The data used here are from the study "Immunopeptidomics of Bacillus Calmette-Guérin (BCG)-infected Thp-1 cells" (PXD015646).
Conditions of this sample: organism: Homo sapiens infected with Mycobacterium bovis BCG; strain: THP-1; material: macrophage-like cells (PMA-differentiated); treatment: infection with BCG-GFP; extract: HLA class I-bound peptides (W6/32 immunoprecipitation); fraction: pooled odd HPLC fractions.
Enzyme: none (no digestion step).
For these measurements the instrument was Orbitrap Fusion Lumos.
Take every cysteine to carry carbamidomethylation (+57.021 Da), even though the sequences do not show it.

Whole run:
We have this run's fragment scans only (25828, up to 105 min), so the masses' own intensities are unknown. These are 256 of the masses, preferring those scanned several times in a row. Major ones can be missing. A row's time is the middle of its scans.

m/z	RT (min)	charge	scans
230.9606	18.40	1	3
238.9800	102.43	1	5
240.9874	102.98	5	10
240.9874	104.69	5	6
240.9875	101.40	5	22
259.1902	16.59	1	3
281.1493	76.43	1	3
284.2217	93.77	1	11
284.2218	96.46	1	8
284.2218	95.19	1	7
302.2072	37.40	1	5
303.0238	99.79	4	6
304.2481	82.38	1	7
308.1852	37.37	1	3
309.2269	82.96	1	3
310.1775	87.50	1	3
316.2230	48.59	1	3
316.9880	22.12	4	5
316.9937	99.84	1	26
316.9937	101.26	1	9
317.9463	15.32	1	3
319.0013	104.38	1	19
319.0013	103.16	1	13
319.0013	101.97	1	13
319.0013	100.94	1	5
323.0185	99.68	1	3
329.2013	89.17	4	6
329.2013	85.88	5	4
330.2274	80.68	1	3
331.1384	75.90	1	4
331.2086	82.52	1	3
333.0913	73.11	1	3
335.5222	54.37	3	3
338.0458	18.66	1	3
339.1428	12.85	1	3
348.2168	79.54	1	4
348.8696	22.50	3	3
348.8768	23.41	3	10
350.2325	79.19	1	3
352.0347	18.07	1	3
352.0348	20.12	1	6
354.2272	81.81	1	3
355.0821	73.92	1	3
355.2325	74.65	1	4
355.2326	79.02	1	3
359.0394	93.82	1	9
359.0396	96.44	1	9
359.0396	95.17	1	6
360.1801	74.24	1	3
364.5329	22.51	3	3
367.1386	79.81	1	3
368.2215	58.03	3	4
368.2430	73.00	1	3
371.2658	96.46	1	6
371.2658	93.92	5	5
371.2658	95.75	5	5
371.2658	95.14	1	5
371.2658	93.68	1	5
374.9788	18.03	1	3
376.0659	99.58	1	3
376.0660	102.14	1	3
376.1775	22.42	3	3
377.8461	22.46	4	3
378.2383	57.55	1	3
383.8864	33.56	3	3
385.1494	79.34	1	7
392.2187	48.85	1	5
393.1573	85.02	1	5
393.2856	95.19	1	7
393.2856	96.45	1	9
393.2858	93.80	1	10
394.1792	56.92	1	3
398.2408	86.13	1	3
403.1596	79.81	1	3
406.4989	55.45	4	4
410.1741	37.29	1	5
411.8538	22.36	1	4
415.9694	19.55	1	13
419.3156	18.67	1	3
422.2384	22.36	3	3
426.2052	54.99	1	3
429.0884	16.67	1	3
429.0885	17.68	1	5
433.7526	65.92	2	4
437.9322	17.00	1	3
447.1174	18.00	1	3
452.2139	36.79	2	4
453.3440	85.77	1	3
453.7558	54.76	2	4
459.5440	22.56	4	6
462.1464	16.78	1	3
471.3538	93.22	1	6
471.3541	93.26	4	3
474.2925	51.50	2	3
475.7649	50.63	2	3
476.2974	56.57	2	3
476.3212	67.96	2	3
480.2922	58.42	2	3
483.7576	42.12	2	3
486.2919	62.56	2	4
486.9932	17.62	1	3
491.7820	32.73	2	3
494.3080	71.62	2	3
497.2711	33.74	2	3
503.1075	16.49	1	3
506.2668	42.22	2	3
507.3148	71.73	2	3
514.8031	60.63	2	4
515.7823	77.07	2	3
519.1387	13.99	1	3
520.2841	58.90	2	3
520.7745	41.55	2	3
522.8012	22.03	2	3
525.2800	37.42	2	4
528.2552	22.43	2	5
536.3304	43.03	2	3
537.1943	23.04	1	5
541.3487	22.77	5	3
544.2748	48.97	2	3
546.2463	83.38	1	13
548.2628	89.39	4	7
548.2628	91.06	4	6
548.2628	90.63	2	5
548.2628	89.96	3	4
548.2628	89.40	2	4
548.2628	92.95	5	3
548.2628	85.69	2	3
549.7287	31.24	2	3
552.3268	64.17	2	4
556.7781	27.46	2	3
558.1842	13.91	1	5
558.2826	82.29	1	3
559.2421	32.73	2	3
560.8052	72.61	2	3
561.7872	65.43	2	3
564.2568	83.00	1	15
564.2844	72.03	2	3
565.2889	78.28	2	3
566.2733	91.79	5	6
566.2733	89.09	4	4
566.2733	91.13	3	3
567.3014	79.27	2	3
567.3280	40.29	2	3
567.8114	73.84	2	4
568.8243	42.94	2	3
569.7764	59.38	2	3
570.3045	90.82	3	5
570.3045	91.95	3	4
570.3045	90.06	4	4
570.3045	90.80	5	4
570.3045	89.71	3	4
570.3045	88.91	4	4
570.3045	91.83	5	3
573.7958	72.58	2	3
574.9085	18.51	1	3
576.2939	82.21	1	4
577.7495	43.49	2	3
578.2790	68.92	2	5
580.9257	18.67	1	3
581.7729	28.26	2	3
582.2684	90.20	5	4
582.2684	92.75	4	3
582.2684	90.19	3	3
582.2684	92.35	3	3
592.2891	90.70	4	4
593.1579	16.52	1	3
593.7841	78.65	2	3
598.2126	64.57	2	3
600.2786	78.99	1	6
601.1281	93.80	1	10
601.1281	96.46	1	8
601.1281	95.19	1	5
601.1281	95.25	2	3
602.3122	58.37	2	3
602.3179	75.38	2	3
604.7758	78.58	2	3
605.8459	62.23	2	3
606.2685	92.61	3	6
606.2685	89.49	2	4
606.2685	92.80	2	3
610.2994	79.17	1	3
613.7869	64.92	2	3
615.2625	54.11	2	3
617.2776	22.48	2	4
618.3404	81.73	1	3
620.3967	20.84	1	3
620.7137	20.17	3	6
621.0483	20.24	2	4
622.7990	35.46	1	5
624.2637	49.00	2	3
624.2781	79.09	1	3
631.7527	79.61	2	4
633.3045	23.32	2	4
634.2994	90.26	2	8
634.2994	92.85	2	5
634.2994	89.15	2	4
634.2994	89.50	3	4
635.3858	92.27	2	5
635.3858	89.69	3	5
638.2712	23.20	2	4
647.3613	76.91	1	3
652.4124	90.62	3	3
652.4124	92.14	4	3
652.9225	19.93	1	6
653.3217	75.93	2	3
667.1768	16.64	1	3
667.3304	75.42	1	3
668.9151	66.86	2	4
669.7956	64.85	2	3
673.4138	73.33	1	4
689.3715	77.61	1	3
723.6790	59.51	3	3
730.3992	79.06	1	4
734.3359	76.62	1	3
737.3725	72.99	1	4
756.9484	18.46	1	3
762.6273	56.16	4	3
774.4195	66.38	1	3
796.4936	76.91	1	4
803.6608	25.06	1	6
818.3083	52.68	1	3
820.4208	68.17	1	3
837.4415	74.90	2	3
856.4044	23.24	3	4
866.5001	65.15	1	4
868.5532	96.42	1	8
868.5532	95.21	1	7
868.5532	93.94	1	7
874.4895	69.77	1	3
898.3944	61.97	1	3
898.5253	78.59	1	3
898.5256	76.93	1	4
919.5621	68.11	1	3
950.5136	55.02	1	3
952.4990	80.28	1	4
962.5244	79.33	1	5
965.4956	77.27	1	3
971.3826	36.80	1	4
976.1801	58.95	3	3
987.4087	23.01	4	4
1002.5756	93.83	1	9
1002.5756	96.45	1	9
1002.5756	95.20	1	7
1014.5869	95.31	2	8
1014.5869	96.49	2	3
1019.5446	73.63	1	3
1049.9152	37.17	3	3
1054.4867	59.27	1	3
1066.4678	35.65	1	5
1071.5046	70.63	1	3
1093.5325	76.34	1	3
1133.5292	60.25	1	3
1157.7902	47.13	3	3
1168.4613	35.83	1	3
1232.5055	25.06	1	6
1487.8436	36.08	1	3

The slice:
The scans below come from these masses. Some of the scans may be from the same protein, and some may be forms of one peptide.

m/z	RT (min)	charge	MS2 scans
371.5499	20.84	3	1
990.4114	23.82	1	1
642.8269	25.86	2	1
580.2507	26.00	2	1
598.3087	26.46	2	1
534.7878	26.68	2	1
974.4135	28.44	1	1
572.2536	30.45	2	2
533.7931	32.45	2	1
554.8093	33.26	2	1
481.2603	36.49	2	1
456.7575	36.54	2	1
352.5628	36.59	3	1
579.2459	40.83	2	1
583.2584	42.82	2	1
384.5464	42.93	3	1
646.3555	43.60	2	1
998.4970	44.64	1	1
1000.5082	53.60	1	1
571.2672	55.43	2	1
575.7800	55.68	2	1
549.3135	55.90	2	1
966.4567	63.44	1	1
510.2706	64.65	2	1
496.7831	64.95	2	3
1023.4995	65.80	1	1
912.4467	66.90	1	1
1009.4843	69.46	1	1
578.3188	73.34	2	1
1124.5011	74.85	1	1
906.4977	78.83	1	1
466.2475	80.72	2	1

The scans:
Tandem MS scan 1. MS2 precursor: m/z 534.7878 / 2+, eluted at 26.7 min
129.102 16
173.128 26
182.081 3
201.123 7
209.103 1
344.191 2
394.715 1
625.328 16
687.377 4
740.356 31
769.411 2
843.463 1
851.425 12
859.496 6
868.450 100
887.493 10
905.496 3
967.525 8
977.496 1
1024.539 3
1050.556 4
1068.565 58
Peak labels: 868.450 is y7 | 1068.565 is prec | 740.356 is y6 | 173.128 is a2 | 625.328 is y5 | 851.425 is y7-17 | 887.493 is b8 | 967.525 is y8 | 201.123 is b2 | 859.496 is a8 | 687.377 is b6 | 182.081 is y1 | 344.191 is b6^2 | 394.715 is b7^2
Match: TVKDSRTVY, confident, 99%

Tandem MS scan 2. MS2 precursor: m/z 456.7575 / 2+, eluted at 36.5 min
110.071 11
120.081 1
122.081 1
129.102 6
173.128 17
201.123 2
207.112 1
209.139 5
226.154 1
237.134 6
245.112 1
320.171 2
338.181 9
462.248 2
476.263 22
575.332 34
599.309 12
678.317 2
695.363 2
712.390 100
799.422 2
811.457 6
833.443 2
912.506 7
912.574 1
Peak labels: 712.390 is y6 | 575.332 is y5 | 476.263 is y4 | 173.128 is a2 | 110.071 is Imm-H | 338.181 is b3 | 912.506 is prec | 237.134 is internal VH | 811.457 is y7 | 209.139 is internal VH-28 | 695.363 is y6-17 | 201.123 is b2 | 320.171 is b3-18
Match: TVHVGRML, confident, 99%

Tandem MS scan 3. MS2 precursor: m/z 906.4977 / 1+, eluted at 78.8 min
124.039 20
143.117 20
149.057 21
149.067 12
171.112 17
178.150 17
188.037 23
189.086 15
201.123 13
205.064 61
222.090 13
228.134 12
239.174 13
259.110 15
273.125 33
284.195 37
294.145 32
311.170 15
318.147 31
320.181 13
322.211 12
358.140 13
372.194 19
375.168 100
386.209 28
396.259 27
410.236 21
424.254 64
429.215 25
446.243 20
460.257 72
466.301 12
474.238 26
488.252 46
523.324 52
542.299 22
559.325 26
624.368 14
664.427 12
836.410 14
Peak labels: 375.168 is b4 | 460.257 is a5 | 424.254 is b5-64 | 205.064 is b2 | 523.324 is b6-64 | 488.252 is b5 | 284.195 is internal IGL | 318.147 is b3 | 311.170 is b4-64 | 624.368 is b7-64 | 201.123 is y2-18 | 320.181 is y3
Match: GM[+15.9949]IGLVTSL, probable, 95%

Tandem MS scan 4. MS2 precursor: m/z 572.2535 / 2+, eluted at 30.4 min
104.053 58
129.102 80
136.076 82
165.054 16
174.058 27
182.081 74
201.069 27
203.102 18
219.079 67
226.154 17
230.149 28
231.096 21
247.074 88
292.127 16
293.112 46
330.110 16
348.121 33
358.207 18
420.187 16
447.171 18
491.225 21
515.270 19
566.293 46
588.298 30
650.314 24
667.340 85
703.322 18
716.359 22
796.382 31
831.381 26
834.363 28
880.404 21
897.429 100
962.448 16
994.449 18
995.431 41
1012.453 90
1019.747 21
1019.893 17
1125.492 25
Peak labels: 897.429 is y7 | 1012.453 is y8 | 247.074 is b2 | 667.340 is y5 | 136.076 is Imm-Y | 182.081 is y1 | 219.079 is a2 | 104.053 is Imm-M | 293.112 is y2-17 | 566.293 is y4 | 995.431 is y8-17 | 348.121 is b3 | 796.382 is y6 | 230.149 is internal TK | 834.363 is b7 | 650.314 is y5-17 | 231.096 is internal TE | 880.404 is y7-17 | 203.102 is internal TE-28 | 994.449 is y8-18 | 447.171 is internal DTET | 358.207 is internal TKQ | 292.127 is y2-18 | 420.187 is y3-18 | 330.110 is b3-18
Match: MDTETKQQY, confident, 99%

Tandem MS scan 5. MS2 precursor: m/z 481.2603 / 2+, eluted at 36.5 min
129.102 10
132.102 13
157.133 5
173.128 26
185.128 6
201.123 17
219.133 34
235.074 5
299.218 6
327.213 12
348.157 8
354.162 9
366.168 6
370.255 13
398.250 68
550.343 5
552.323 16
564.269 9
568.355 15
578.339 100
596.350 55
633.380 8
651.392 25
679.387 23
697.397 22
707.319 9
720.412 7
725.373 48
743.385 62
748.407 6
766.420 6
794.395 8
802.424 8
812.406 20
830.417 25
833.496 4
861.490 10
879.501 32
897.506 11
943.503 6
Peak labels: 578.339 is b6-18 | 398.250 is b4 | 743.385 is b7 | 596.350 is b6 | 725.373 is b7-18 | 219.133 is y2 | 830.417 is b8 | 679.387 is b7-64 | 812.406 is b8-18 | 201.123 is y2-18 | 568.355 is a6 | 370.255 is a4 | 132.102 is y1 | 327.213 is b3 | 564.269 is y5 | 802.424 is a8 | 348.157 is y3-18 | 366.168 is y3 | 766.420 is b8-64 | 299.218 is a3 | 235.074 is internal M[+15.9949]S
Match: RAVAPTM[+15.9949]SL, confident, 99%

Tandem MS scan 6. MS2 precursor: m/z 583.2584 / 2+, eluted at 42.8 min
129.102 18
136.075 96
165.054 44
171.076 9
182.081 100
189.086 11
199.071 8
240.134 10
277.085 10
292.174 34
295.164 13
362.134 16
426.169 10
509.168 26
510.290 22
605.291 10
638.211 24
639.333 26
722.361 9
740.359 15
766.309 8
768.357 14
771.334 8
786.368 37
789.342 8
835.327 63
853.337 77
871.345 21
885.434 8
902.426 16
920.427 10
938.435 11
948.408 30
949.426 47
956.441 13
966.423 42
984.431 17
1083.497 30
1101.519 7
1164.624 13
Peak labels: 182.081 is y1 | 136.075 is Imm-Y | 853.337 is b7-18 | 949.426 is y7 | 966.423 is b8-18 | 786.368 is y6 | 639.333 is y5 | 509.168 is b4-18 | 638.211 is b5-18 | 510.290 is y4 | 871.345 is b7 | 984.431 is b8 | 362.134 is b3-18 | 768.357 is y6-18 | 295.164 is y2 | 956.441 is a8 | 189.086 is a2 | 277.085 is internal M[+15.9949]E | 920.427 is b8-64 | 885.434 is y7-64 | 199.071 is b2-18 | 766.309 is b6-18
Match: ESYM[+15.9949]EKSLY, confident, 99%

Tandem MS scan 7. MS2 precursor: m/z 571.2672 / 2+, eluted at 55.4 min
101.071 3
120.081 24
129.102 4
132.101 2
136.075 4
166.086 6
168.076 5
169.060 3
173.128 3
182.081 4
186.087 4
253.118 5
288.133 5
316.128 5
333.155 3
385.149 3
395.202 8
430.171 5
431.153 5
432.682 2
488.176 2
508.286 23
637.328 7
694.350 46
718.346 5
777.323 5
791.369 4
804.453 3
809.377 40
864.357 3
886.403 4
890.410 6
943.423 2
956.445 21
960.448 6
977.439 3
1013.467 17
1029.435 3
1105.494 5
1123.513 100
Peak labels: 694.350 is y6 | 809.377 is y7 | 120.081 is Imm-F | 508.286 is y4 | 956.445 is y8 | 1013.467 is y9 | 395.202 is y3 | 637.328 is y5 | 960.448 is b9 | 430.171 is b4-18 | 316.128 is b3-17 | 168.076 is b2-18 | 431.153 is b4-17 | 136.075 is Imm-Y | 791.369 is y7-18 | 886.403 is b8-17 | 186.087 is b2 | 182.081 is y1 | 333.155 is b3 | 169.060 is b2-17 | 101.071 is a1 | 943.423 is b9-17 | 488.176 is b5-17
Match: QGFDGELRGY, confident, 99%

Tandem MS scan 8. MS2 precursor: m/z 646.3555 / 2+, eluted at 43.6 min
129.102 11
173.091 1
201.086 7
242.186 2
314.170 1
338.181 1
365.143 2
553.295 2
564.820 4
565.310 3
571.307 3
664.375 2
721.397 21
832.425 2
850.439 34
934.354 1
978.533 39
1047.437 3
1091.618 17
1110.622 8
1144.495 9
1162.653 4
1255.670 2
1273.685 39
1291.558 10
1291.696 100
Peak labels: 1291.696 is prec | 978.533 is y8 | 850.439 is y7 | 721.397 is y6 | 1091.618 is y9 | 1110.622 is b10 | 201.086 is b2 | 1162.653 is y10 | 565.310 is y4 | 571.307 is b5 | 242.186 is internal IK | 832.425 is y7-18 | 553.295 is b5-18 | 664.375 is y5 | 314.170 is b3 | 173.091 is a2 | 338.181 is y2
Match: EAIKEGVNIRY, confident, 99%

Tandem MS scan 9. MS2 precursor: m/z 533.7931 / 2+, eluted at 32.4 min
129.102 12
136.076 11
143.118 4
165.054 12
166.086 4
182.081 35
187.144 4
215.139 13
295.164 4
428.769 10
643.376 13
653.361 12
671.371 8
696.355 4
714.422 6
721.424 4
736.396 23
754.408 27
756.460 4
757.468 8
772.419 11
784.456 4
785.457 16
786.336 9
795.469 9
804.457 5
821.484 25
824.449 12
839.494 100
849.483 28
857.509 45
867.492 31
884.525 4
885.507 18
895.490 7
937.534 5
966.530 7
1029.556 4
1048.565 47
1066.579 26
Peak labels: 857.509 is a8 | 182.081 is y1 | 867.492 is b8-18 | 754.408 is b7-18 | 1066.579 is prec | 885.507 is b8 | 215.139 is a2 | 643.376 is a6 | 824.449 is y7 | 653.361 is b6-18 | 772.419 is b7 | 136.076 is Imm-Y | 671.371 is b6 | 937.534 is y8 | 295.164 is y2 | 696.355 is y6
Match: ELKKGDTIY, confident, 99%

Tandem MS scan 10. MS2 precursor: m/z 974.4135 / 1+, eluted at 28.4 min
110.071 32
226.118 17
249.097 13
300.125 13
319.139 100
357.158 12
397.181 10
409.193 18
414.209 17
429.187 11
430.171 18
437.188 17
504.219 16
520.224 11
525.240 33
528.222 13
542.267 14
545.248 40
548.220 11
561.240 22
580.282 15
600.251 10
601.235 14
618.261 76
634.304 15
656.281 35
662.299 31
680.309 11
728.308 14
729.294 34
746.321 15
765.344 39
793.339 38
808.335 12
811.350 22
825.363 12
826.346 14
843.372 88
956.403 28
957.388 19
Peak labels: 319.139 is y2 | 843.372 is y8 | 618.261 is y6 | 765.344 is a8 | 793.339 is b8 | 656.281 is b7 | 729.294 is y7-17 | 525.240 is internal PQGGGQ | 110.071 is Imm-H | 956.403 is prec-18 | 561.240 is y5 | 957.388 is prec-17 | 226.118 is internal PQ | 504.219 is y4 | 746.321 is y7 | 601.235 is y6-17 | 826.346 is y8-17 | 528.222 is b6 | 357.158 is b3 | 429.187 is y3-18 | 397.181 is internal PQGGG
Match: MPQGGGQHY, confident, 99%

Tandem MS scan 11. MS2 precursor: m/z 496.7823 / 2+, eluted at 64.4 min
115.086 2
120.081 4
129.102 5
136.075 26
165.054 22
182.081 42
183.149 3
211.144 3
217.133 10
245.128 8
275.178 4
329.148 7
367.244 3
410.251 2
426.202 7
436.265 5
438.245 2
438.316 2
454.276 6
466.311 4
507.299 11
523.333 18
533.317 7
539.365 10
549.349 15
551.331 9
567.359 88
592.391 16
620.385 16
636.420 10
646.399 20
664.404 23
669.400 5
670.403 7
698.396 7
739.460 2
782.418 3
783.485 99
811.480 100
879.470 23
Peak labels: 811.480 is b7 | 783.485 is a7 | 567.359 is b5 | 182.081 is y1 | 136.075 is Imm-Y | 879.470 is y7 | 646.399 is b6-18 | 549.349 is b5-18 | 217.133 is internal PF-28 | 539.365 is a5 | 551.331 is internal PRVTP | 245.128 is internal PF | 698.396 is internal PRVTPF | 426.202 is y3 | 329.148 is y2 | 454.276 is internal PRVT | 275.178 is b5-18^2 | 466.311 is b4 | 120.081 is Imm-F | 183.149 is a2 | 782.418 is y6 | 211.144 is b2 | 367.244 is b3 | 438.316 is a4
Match: LPRVTPFY, confident, 99%

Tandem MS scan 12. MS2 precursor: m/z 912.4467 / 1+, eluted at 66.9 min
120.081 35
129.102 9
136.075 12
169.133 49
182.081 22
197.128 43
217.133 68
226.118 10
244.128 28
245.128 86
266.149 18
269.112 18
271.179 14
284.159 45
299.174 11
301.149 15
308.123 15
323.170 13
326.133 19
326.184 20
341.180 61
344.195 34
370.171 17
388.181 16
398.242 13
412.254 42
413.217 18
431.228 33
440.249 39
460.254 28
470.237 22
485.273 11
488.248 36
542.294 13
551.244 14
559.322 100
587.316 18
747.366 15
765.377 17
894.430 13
Peak labels: 559.322 is a6 | 245.128 is b2 | 217.133 is a2 | 341.180 is internal PVSG | 169.133 is internal PV-28 | 284.159 is internal PVS | 197.128 is internal PV | 440.249 is internal PVSGV | 488.248 is b5 | 120.081 is Imm-F | 344.195 is b3 | 431.228 is b4 | 460.254 is a5 | 244.128 is internal VSG | 182.081 is y1 | 470.237 is b5-18 | 326.133 is y3 | 413.217 is b4-18 | 266.149 is internal PVS-18 | 269.112 is y2 | 587.316 is b6 | 765.377 is y8 | 308.123 is y3-18 | 747.366 is y8-18 | 301.149 is internal SGVG | 551.244 is y6-18 | 894.430 is prec-18 | 136.075 is Imm-Y | 226.118 is internal VSG-18
Match: FPVSGVGSY, confident, 99%

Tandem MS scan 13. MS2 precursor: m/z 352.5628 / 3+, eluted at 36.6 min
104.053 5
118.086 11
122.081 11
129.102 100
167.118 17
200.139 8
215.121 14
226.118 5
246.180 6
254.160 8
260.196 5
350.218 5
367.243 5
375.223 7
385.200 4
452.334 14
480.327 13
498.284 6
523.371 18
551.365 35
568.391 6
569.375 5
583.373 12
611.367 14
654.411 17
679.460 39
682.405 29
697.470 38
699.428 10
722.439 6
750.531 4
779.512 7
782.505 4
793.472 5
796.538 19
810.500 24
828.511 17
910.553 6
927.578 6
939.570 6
Peak labels: 810.500 is b7 | 796.538 is y7 | 118.086 is y1 | 779.512 is y7-17 | 910.553 is y8-17 | 246.180 is y2 | 927.578 is y8 | 722.439 is b6-17 | 793.472 is b7-17 | 104.053 is Imm-M | 782.505 is a7
Match: KMPRLIAKV, confident, 99%

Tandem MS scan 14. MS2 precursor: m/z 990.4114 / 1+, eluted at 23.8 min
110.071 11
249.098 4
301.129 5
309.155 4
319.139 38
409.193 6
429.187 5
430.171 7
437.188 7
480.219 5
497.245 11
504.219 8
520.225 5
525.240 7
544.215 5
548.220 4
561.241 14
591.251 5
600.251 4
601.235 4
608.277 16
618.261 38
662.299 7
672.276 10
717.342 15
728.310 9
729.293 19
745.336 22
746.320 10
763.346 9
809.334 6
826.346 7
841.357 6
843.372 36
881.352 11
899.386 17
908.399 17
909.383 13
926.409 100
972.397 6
Relative to scan 10, this peptide measures about 16.00 Da heavier. Shared peaks include scan 10's y2, y4, y5, y6, y7 and y8. Moved by the same mass: scan 10's b6 to 544.215, b7 to 672.276, b8 to 809.334.
Peak labels: 926.409 is prec-64 | 618.261 is y6 | 319.139 is y2 | 843.372 is y8 | 745.336 is b8-64 | 729.293 is y7-17 | 608.277 is b7-64 | 561.241 is y5 | 110.071 is Imm-H | 672.276 is b7 | 746.320 is y7 | 504.219 is y4 | 430.171 is b4 | 525.240 is internal PQGGGQ | 826.346 is y8-17 | 809.334 is b8 | 972.397 is prec-18 | 480.219 is b6-64 | 544.215 is b6 | 301.129 is y2-18 | 429.187 is y3-18 | 601.235 is y6-17 | 309.155 is b3-64
Match: M[+15.9949]PQGGGQHY, confident, 99%

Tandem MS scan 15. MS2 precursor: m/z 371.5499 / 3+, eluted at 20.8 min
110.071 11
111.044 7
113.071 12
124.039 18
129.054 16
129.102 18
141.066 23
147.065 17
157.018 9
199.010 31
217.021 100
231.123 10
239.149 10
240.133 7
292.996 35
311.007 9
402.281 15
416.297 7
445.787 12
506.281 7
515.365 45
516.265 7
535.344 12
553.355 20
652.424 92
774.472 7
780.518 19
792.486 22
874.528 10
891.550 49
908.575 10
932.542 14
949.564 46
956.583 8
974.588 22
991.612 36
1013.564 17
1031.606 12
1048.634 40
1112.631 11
Peak labels: 652.424 is y5 | 891.550 is y7-17 | 515.365 is y4 | 991.612 is y8-64 | 141.066 is b2-64 | 780.518 is y6 | 402.281 is y3 | 535.344 is internal KHLR | 1112.631 is prec | 110.071 is Imm-H | 908.575 is y7
Match: GM[+15.9949]QKHLRKV, confident, 99%

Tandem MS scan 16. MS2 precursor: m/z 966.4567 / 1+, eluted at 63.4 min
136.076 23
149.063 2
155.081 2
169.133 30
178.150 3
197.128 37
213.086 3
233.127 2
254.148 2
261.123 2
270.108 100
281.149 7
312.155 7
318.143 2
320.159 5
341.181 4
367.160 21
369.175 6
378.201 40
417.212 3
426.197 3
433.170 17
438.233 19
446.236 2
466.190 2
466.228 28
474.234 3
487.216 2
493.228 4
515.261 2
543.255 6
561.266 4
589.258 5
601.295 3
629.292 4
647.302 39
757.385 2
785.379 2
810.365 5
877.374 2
Peak labels: 270.108 is internal PGD | 378.201 is y3 | 647.302 is y6 | 466.228 is internal PGDPV | 136.076 is Imm-Y | 367.160 is internal PGDP | 433.170 is internal YPGD | 281.149 is y2 | 312.155 is internal DPV | 369.175 is internal GDPV | 589.258 is b6 | 320.159 is b3 | 810.365 is y7 | 561.266 is a6 | 629.292 is y6-18 | 493.228 is y4 | 474.234 is b5 | 417.212 is b4 | 318.143 is internal GYP | 785.379 is b8 | 757.385 is a8 | 446.236 is a5
Match: VGYPGDPVY, confident, 99%

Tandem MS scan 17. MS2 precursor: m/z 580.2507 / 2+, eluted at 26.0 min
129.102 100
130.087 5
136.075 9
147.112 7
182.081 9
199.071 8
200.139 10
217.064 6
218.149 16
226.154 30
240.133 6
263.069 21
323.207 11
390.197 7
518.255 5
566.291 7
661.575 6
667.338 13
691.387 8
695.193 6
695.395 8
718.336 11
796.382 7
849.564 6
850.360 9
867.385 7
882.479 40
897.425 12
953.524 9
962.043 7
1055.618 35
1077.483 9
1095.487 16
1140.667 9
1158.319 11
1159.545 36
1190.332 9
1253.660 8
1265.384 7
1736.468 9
Against scan 4, the neutral mass is about 15.99 Da heavier. Shared peaks include scan 4's y1, y4, y5, y6 and y7. Moved by the same mass: scan 4's b2 to 263.069, b7 to 850.360.
Peak labels: 263.069 is b2 | 667.338 is y5 | 897.425 is y7 | 136.075 is Imm-Y | 850.360 is b7 | 182.081 is y1 | 199.071 is b2-64 | 796.382 is y6 | 566.291 is y4
Match: M[+15.9949]DTETKQQY, confident, 99%

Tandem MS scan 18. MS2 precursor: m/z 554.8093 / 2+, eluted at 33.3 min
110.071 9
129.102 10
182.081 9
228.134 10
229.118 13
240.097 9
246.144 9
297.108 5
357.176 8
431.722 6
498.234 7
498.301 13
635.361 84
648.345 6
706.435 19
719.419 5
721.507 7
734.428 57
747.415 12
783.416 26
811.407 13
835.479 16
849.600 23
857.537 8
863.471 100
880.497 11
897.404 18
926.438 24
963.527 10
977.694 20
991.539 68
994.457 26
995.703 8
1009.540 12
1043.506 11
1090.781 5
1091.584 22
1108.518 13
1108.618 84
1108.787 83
Peak labels: 863.471 is b7 | 635.361 is b5 | 734.428 is b6 | 706.435 is a6 | 835.479 is a7 | 498.301 is b4 | 229.118 is y2-17 | 228.134 is y2-18 | 246.144 is y2 | 110.071 is Imm-H | 357.176 is y3-18
Match: RVIEHVEQV, confident, 99%

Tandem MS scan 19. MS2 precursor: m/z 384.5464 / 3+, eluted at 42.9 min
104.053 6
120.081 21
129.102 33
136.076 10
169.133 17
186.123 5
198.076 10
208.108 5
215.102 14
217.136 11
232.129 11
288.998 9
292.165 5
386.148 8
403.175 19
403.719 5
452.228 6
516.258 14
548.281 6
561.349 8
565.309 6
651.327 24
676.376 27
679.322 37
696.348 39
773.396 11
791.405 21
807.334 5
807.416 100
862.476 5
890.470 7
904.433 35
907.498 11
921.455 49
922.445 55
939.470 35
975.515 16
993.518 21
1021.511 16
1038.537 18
Peak labels: 1038.537 is y8 | 1021.511 is y8-17 | 516.258 is b4 | 215.102 is y2-17 | 907.498 is y7 | 217.136 is a2 | 232.129 is y2 | 136.076 is Imm-Y | 890.470 is y7-17 | 104.053 is Imm-M
Match: IMDRIYKNV, confident, 99%

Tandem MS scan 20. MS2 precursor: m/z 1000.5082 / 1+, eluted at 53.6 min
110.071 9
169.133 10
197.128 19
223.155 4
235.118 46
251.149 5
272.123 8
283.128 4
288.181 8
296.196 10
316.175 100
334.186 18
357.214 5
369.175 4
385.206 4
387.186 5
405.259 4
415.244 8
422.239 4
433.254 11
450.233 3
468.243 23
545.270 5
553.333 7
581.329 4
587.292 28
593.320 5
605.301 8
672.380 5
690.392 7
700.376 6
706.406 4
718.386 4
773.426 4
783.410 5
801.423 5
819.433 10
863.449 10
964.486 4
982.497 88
Peak labels: 982.497 is prec-18 | 235.118 is b2 | 587.292 is b6-18 | 468.243 is internal PVVGD | 197.128 is internal PV | 334.186 is b3 | 433.254 is b4 | 169.133 is internal PV-28 | 819.433 is b8 | 863.449 is y8 | 296.196 is internal PVV | 110.071 is Imm-H | 272.123 is internal VGD | 605.301 is b6 | 415.244 is b4-18 | 690.392 is a7 | 700.376 is b7-18 | 801.423 is b8-18 | 387.186 is internal GDLT | 581.329 is internal PVVGDL | 718.386 is b7 | 385.206 is internal VGDL | 283.128 is y2 | 405.259 is a4
Match: HPVVGDLTY, confident, 99%

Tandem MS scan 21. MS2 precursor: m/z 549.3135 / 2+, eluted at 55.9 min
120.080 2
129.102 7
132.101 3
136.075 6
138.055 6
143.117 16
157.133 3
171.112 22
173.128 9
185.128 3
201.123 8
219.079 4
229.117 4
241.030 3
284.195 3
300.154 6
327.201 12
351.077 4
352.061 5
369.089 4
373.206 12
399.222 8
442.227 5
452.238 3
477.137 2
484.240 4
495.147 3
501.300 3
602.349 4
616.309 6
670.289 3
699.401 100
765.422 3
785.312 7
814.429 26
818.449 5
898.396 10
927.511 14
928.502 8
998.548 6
Peak labels: 699.401 is y7 | 814.429 is y8 | 171.112 is b2 | 143.117 is a2 | 927.511 is y9 | 373.206 is y4 | 327.201 is internal PTK | 399.222 is b4 | 201.123 is y2-18 | 998.548 is y10 | 300.154 is internal ALD | 442.227 is internal DPTK | 602.349 is y6 | 229.117 is internal LD | 157.133 is internal AL-28 | 501.300 is y5 | 284.195 is b3 | 132.101 is y1 | 185.128 is internal AL
Match: VALDPTKPGSL, confident, 99%

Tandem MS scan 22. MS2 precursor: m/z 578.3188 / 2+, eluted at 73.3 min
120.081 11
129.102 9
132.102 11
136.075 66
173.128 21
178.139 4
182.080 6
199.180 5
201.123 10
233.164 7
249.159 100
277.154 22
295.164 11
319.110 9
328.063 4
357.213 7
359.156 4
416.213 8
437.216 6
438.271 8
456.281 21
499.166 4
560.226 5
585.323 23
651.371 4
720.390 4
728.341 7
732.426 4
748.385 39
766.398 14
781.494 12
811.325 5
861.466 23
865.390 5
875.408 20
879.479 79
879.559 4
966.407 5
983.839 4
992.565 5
Peak labels: 249.159 is a2 | 879.479 is y7 | 136.075 is Imm-Y | 748.385 is y6-18 | 861.466 is b7 | 277.154 is b2 | 766.398 is y6 | 295.164 is y2 | 182.080 is y1 | 992.565 is y8
Match: YLLVDEKLY, probable, 90%

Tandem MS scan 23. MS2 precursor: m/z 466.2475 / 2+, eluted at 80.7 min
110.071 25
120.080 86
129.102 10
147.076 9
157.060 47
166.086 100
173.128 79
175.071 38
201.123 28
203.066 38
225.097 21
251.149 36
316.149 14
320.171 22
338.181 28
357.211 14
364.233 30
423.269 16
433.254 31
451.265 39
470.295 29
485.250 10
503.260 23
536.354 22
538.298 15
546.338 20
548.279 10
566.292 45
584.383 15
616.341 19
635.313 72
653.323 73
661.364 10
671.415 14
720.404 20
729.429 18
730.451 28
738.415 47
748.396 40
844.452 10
Peak labels: 166.086 is y1 | 120.080 is Imm-F | 173.128 is internal SL-28 | 653.323 is b6 | 635.313 is b6-18 | 566.292 is b5 | 748.396 is b7-18 | 451.265 is internal ILHS | 203.066 is b2 | 175.071 is a2 | 251.149 is internal LH | 364.233 is internal ILH | 338.181 is internal LHS | 201.123 is internal SL | 110.071 is Imm-H | 503.260 is y4 | 320.171 is internal LHS-18 | 225.097 is internal HS | 616.341 is y5 | 729.429 is y6 | 538.298 is a5 | 316.149 is b3 | 485.250 is y4-18 | 548.279 is b5-18 | 844.452 is y7
Match: SDILHSLF, likely, 65% or SDILHSIF, unlikely, 35%

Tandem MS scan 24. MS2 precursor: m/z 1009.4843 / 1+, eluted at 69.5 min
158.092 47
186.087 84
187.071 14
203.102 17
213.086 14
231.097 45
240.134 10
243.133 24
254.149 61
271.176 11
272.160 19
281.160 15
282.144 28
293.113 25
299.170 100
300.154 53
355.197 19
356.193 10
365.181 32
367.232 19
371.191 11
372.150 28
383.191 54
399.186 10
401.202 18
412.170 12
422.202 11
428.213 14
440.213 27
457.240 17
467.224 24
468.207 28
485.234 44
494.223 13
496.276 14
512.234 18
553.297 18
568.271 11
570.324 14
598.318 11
Peak labels: 299.170 is b3 | 186.087 is b2 | 254.149 is internal GLT-18 | 300.154 is internal IEG | 158.092 is a2 | 485.234 is b5 | 468.207 is b5-17 | 282.144 is internal IEG-18 | 293.113 is y2-18 | 467.224 is b5-18 | 272.160 is internal GLT | 401.202 is internal EGLT | 457.240 is a5 | 428.213 is b4 | 570.324 is a6 | 412.170 is y3 | 371.191 is internal AIEG | 271.176 is a3 | 598.318 is b6
Match: NAIEGLTEY, confident, 99%

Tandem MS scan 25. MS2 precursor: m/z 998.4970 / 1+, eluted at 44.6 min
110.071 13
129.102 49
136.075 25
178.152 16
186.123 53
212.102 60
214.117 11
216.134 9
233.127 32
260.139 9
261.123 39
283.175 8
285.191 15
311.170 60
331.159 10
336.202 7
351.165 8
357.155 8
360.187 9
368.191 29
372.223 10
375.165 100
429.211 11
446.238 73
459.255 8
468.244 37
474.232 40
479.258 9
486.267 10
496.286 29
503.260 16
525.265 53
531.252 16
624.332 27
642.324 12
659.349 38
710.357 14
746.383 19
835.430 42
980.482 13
Peak labels: 375.165 is b3 | 446.238 is a4 | 311.170 is internal PNV | 212.102 is internal PN | 186.123 is internal GK | 525.265 is y5 | 835.430 is y8 | 474.232 is b4 | 261.123 is b2 | 659.349 is b6 | 468.244 is y4 | 233.127 is a2 | 496.286 is internal PNVGK | 368.191 is internal PNVG | 624.332 is y6 | 136.075 is Imm-Y | 746.383 is b7 | 503.260 is a5 | 531.252 is b5 | 285.191 is internal VGK | 980.482 is prec-18 | 642.324 is b6-17 | 214.117 is internal NV | 372.223 is internal VGKS | 360.187 is internal GKSS | 216.134 is internal KS
Match: YPNVGKSSF, confident, 99%

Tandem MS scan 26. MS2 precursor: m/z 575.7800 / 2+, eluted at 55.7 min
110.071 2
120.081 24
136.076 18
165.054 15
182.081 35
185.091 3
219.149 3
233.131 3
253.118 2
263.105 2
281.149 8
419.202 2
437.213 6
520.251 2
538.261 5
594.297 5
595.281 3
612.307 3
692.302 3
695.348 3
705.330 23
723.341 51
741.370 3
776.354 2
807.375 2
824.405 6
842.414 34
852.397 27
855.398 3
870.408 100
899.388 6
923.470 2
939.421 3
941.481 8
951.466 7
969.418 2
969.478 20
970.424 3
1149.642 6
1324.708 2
Peak labels: 870.408 is b8 | 723.341 is b7 | 182.081 is y1 | 842.414 is a8 | 852.397 is b8-18 | 120.081 is Imm-F | 705.330 is b7-18 | 969.478 is b9 | 136.076 is Imm-Y | 941.481 is a9 | 281.149 is y2 | 951.466 is b9-18 | 437.213 is b4 | 538.261 is b5 | 695.348 is a7 | 595.281 is b6 | 110.071 is Imm-H | 520.251 is b5-18 | 419.202 is b4-18
Match: EGIHTGQFVY, confident, 99%

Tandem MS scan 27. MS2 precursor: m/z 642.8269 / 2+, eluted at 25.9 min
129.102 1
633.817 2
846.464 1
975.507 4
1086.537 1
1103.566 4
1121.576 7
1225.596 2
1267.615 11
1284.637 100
Peak labels: 1284.637 is prec | 975.507 is b8 | 1103.566 is b9 | 633.817 is prec-18^2 | 846.464 is b7 | 1086.537 is b9-17
Match: RPRGELHEQY, probable, 90%

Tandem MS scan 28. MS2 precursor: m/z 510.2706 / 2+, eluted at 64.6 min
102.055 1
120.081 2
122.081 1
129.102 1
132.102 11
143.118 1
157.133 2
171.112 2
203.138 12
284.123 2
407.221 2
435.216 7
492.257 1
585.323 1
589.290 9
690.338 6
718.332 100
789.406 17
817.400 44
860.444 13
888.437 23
Peak labels: 718.332 is b6 | 817.400 is b7 | 888.437 is b8 | 789.406 is a7 | 860.444 is a8 | 203.138 is y2 | 132.102 is y1 | 589.290 is b5 | 435.216 is b3 | 690.338 is a6 | 284.123 is internal PGE | 120.081 is Imm-F | 407.221 is a3 | 171.112 is internal VA | 102.055 is Imm-E | 143.118 is internal VA-28 | 585.323 is y6
Match: RMFPGEVAL, confident, 99%

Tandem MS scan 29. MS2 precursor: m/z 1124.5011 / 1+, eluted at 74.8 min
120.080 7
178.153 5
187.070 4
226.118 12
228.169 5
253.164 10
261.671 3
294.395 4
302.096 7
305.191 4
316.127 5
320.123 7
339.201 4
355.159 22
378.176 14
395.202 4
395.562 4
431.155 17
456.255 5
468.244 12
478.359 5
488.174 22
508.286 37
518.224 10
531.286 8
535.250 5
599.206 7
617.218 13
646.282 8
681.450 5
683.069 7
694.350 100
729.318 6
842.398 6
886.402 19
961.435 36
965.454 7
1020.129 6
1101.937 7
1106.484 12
Relative to scan 7, this peptide measures about 17.03 Da lighter. The peaks in common include that scan's y3, y4 and y6. Shifted by that mass: scan 7's b3 to 316.127.
Peak labels: 694.350 is y6 | 508.286 is y4 | 488.174 is b5 | 886.402 is b8 | 431.155 is b4 | 617.218 is b6 | 1106.484 is prec-18 | 302.096 is internal DGE | 120.080 is Imm-F | 599.206 is b6-18 | 320.123 is internal GFD | 316.127 is b3 | 456.255 is internal GELR | 395.202 is y3 | 187.070 is internal GE
Match: [-17.0265]-QGFDGELRGY, confident, 99%

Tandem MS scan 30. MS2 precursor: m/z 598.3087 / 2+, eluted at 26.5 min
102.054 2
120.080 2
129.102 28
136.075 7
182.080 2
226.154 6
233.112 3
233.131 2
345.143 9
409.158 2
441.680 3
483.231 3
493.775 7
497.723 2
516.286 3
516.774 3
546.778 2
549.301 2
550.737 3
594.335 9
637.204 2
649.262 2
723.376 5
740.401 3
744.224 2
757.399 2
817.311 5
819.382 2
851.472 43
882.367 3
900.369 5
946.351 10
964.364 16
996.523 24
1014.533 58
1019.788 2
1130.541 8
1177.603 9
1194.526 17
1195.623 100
Peak labels: 1014.533 is b8 | 851.472 is b7 | 996.523 is b8-18 | 345.143 is y2 | 594.335 is b5 | 136.075 is Imm-Y | 723.376 is b6 | 102.054 is Imm-E | 182.080 is y1
Match: RPKPDEKYY, confident, 99%

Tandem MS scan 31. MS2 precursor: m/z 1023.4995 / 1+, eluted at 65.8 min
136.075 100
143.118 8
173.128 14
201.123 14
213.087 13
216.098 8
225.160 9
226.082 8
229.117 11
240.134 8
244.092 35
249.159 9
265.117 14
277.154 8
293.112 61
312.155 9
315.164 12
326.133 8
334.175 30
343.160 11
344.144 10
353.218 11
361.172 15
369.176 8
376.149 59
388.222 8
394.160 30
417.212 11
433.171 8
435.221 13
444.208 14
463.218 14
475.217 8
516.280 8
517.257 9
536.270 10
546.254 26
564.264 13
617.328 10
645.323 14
Peak labels: 136.075 is Imm-Y | 376.149 is internal YET-18 | 334.175 is b3 | 394.160 is internal YET | 546.254 is b5-18 | 361.172 is y3 | 463.218 is b4 | 444.208 is internal ETVN | 645.323 is b6-18 | 564.264 is b5 | 435.221 is a4 | 315.164 is internal TVN | 229.117 is y2-18 | 343.160 is y3-18 | 536.270 is a5 | 143.118 is a2
Match: GLYETVNEV, confident, 99%

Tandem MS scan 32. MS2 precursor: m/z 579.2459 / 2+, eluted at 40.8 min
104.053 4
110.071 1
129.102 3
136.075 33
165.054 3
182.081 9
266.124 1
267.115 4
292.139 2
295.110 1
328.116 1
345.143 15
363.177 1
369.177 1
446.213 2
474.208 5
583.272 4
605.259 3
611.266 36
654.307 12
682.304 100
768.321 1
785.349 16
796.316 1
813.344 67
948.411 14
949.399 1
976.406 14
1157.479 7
Peak labels: 682.304 is b6 | 813.344 is b7 | 611.266 is b5 | 136.075 is Imm-Y | 785.349 is a7 | 345.143 is y2 | 976.406 is b8 | 948.411 is a8 | 654.307 is a6 | 182.081 is y1 | 1157.479 is prec | 474.208 is b4 | 583.272 is a5 | 267.115 is internal MY-28 | 104.053 is Imm-M | 446.213 is a4 | 295.110 is internal MY | 796.316 is b7-17 | 363.177 is internal PHQ | 949.399 is y7 | 110.071 is Imm-H | 266.124 is internal HQ
Match: [-17.0265]-QPHQHAMYY, confident, 99%

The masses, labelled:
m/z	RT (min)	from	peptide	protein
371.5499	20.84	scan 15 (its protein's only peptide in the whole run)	GM[+15.9949]QKHLRKV	RLF (rests on one peptide)
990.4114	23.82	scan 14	M[+15.9949]PQGGGQHY	SS18
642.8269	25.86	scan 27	RPRGELHEQY	DOCK8
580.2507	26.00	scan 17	M[+15.9949]DTETKQQY	XPO4
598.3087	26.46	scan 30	RPKPDEKYY	ODC1
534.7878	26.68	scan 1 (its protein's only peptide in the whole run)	TVKDSRTVY	CCT2 (rests on one peptide)
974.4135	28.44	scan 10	MPQGGGQHY	SS18
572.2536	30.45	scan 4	MDTETKQQY	XPO4
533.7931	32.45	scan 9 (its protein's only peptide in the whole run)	ELKKGDTIY	GFM1 (rests on one peptide)
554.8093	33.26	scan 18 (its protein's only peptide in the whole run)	RVIEHVEQV	HAL (rests on one peptide)
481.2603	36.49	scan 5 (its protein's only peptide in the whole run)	RAVAPTM[+15.9949]SL	VGLL4 (rests on one peptide)
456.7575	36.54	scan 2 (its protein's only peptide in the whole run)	TVHVGRML	LRRC34 (rests on one peptide)
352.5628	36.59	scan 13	KMPRLIAKV	EIF5
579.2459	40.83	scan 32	[-17.0265]-QPHQHAMYY	IDE
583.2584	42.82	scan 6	ESYM[+15.9949]EKSLY	CLSPN
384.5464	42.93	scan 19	IMDRIYKNV	ACSL3 (or a close relative)
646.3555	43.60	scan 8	EAIKEGVNIRY	NUP133
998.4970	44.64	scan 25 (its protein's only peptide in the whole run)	YPNVGKSSF	GTPBP4 (rests on one peptide)
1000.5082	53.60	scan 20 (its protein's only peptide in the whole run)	HPVVGDLTY	RPUSD1 (rests on one peptide)
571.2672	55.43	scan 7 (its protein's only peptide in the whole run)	QGFDGELRGY	DCAF12L1 (rests on one peptide)
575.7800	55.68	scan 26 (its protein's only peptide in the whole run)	EGIHTGQFVY	RPL8 (rests on one peptide)
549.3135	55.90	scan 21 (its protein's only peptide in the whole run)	VALDPTKPGSL	ZNF503 (rests on one peptide)
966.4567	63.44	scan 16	VGYPGDPVY	ANO6
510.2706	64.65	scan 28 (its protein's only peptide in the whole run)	RMFPGEVAL	PIGQ (rests on one peptide)
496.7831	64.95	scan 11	LPRVTPFY	ODC1
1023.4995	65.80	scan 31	GLYETVNEV	DOCK8
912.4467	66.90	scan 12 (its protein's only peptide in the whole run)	FPVSGVGSY	SNX29 (rests on one peptide)
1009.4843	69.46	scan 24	NAIEGLTEY	C5
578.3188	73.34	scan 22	YLLVDEKLY	XPO4
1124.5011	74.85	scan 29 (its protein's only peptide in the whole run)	[-17.0265]-QGFDGELRGY	DCAF12L1 (rests on one peptide)
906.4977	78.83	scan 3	GM[+15.9949]IGLVTSL	DDB1
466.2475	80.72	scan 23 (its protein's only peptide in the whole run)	SDILHSLF (I or L uncertain)	RANBP6 (or a close relative) (rests on one peptide)

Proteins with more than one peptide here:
- Scans 4, 17 and 22: 2 peptides of Exportin-4 (XPO4, Q9C0E2, Homo sapiens). These scans cover residues 649-657 and 763-771 of its 1151 residues.
- Scans 11 and 30: 2 peptides of Ornithine decarboxylase (ODC1, P11926, Homo sapiens). These scans cover residues 59-66 and 343-351 of its 461 residues.
- Scans 27 and 31: 2 peptides of Dedicator of cytokinesis protein 8 (DOCK8, Q8NF50, Homo sapiens). These scans cover residues 1743-1751 and 1904-1913 of its 2099 residues.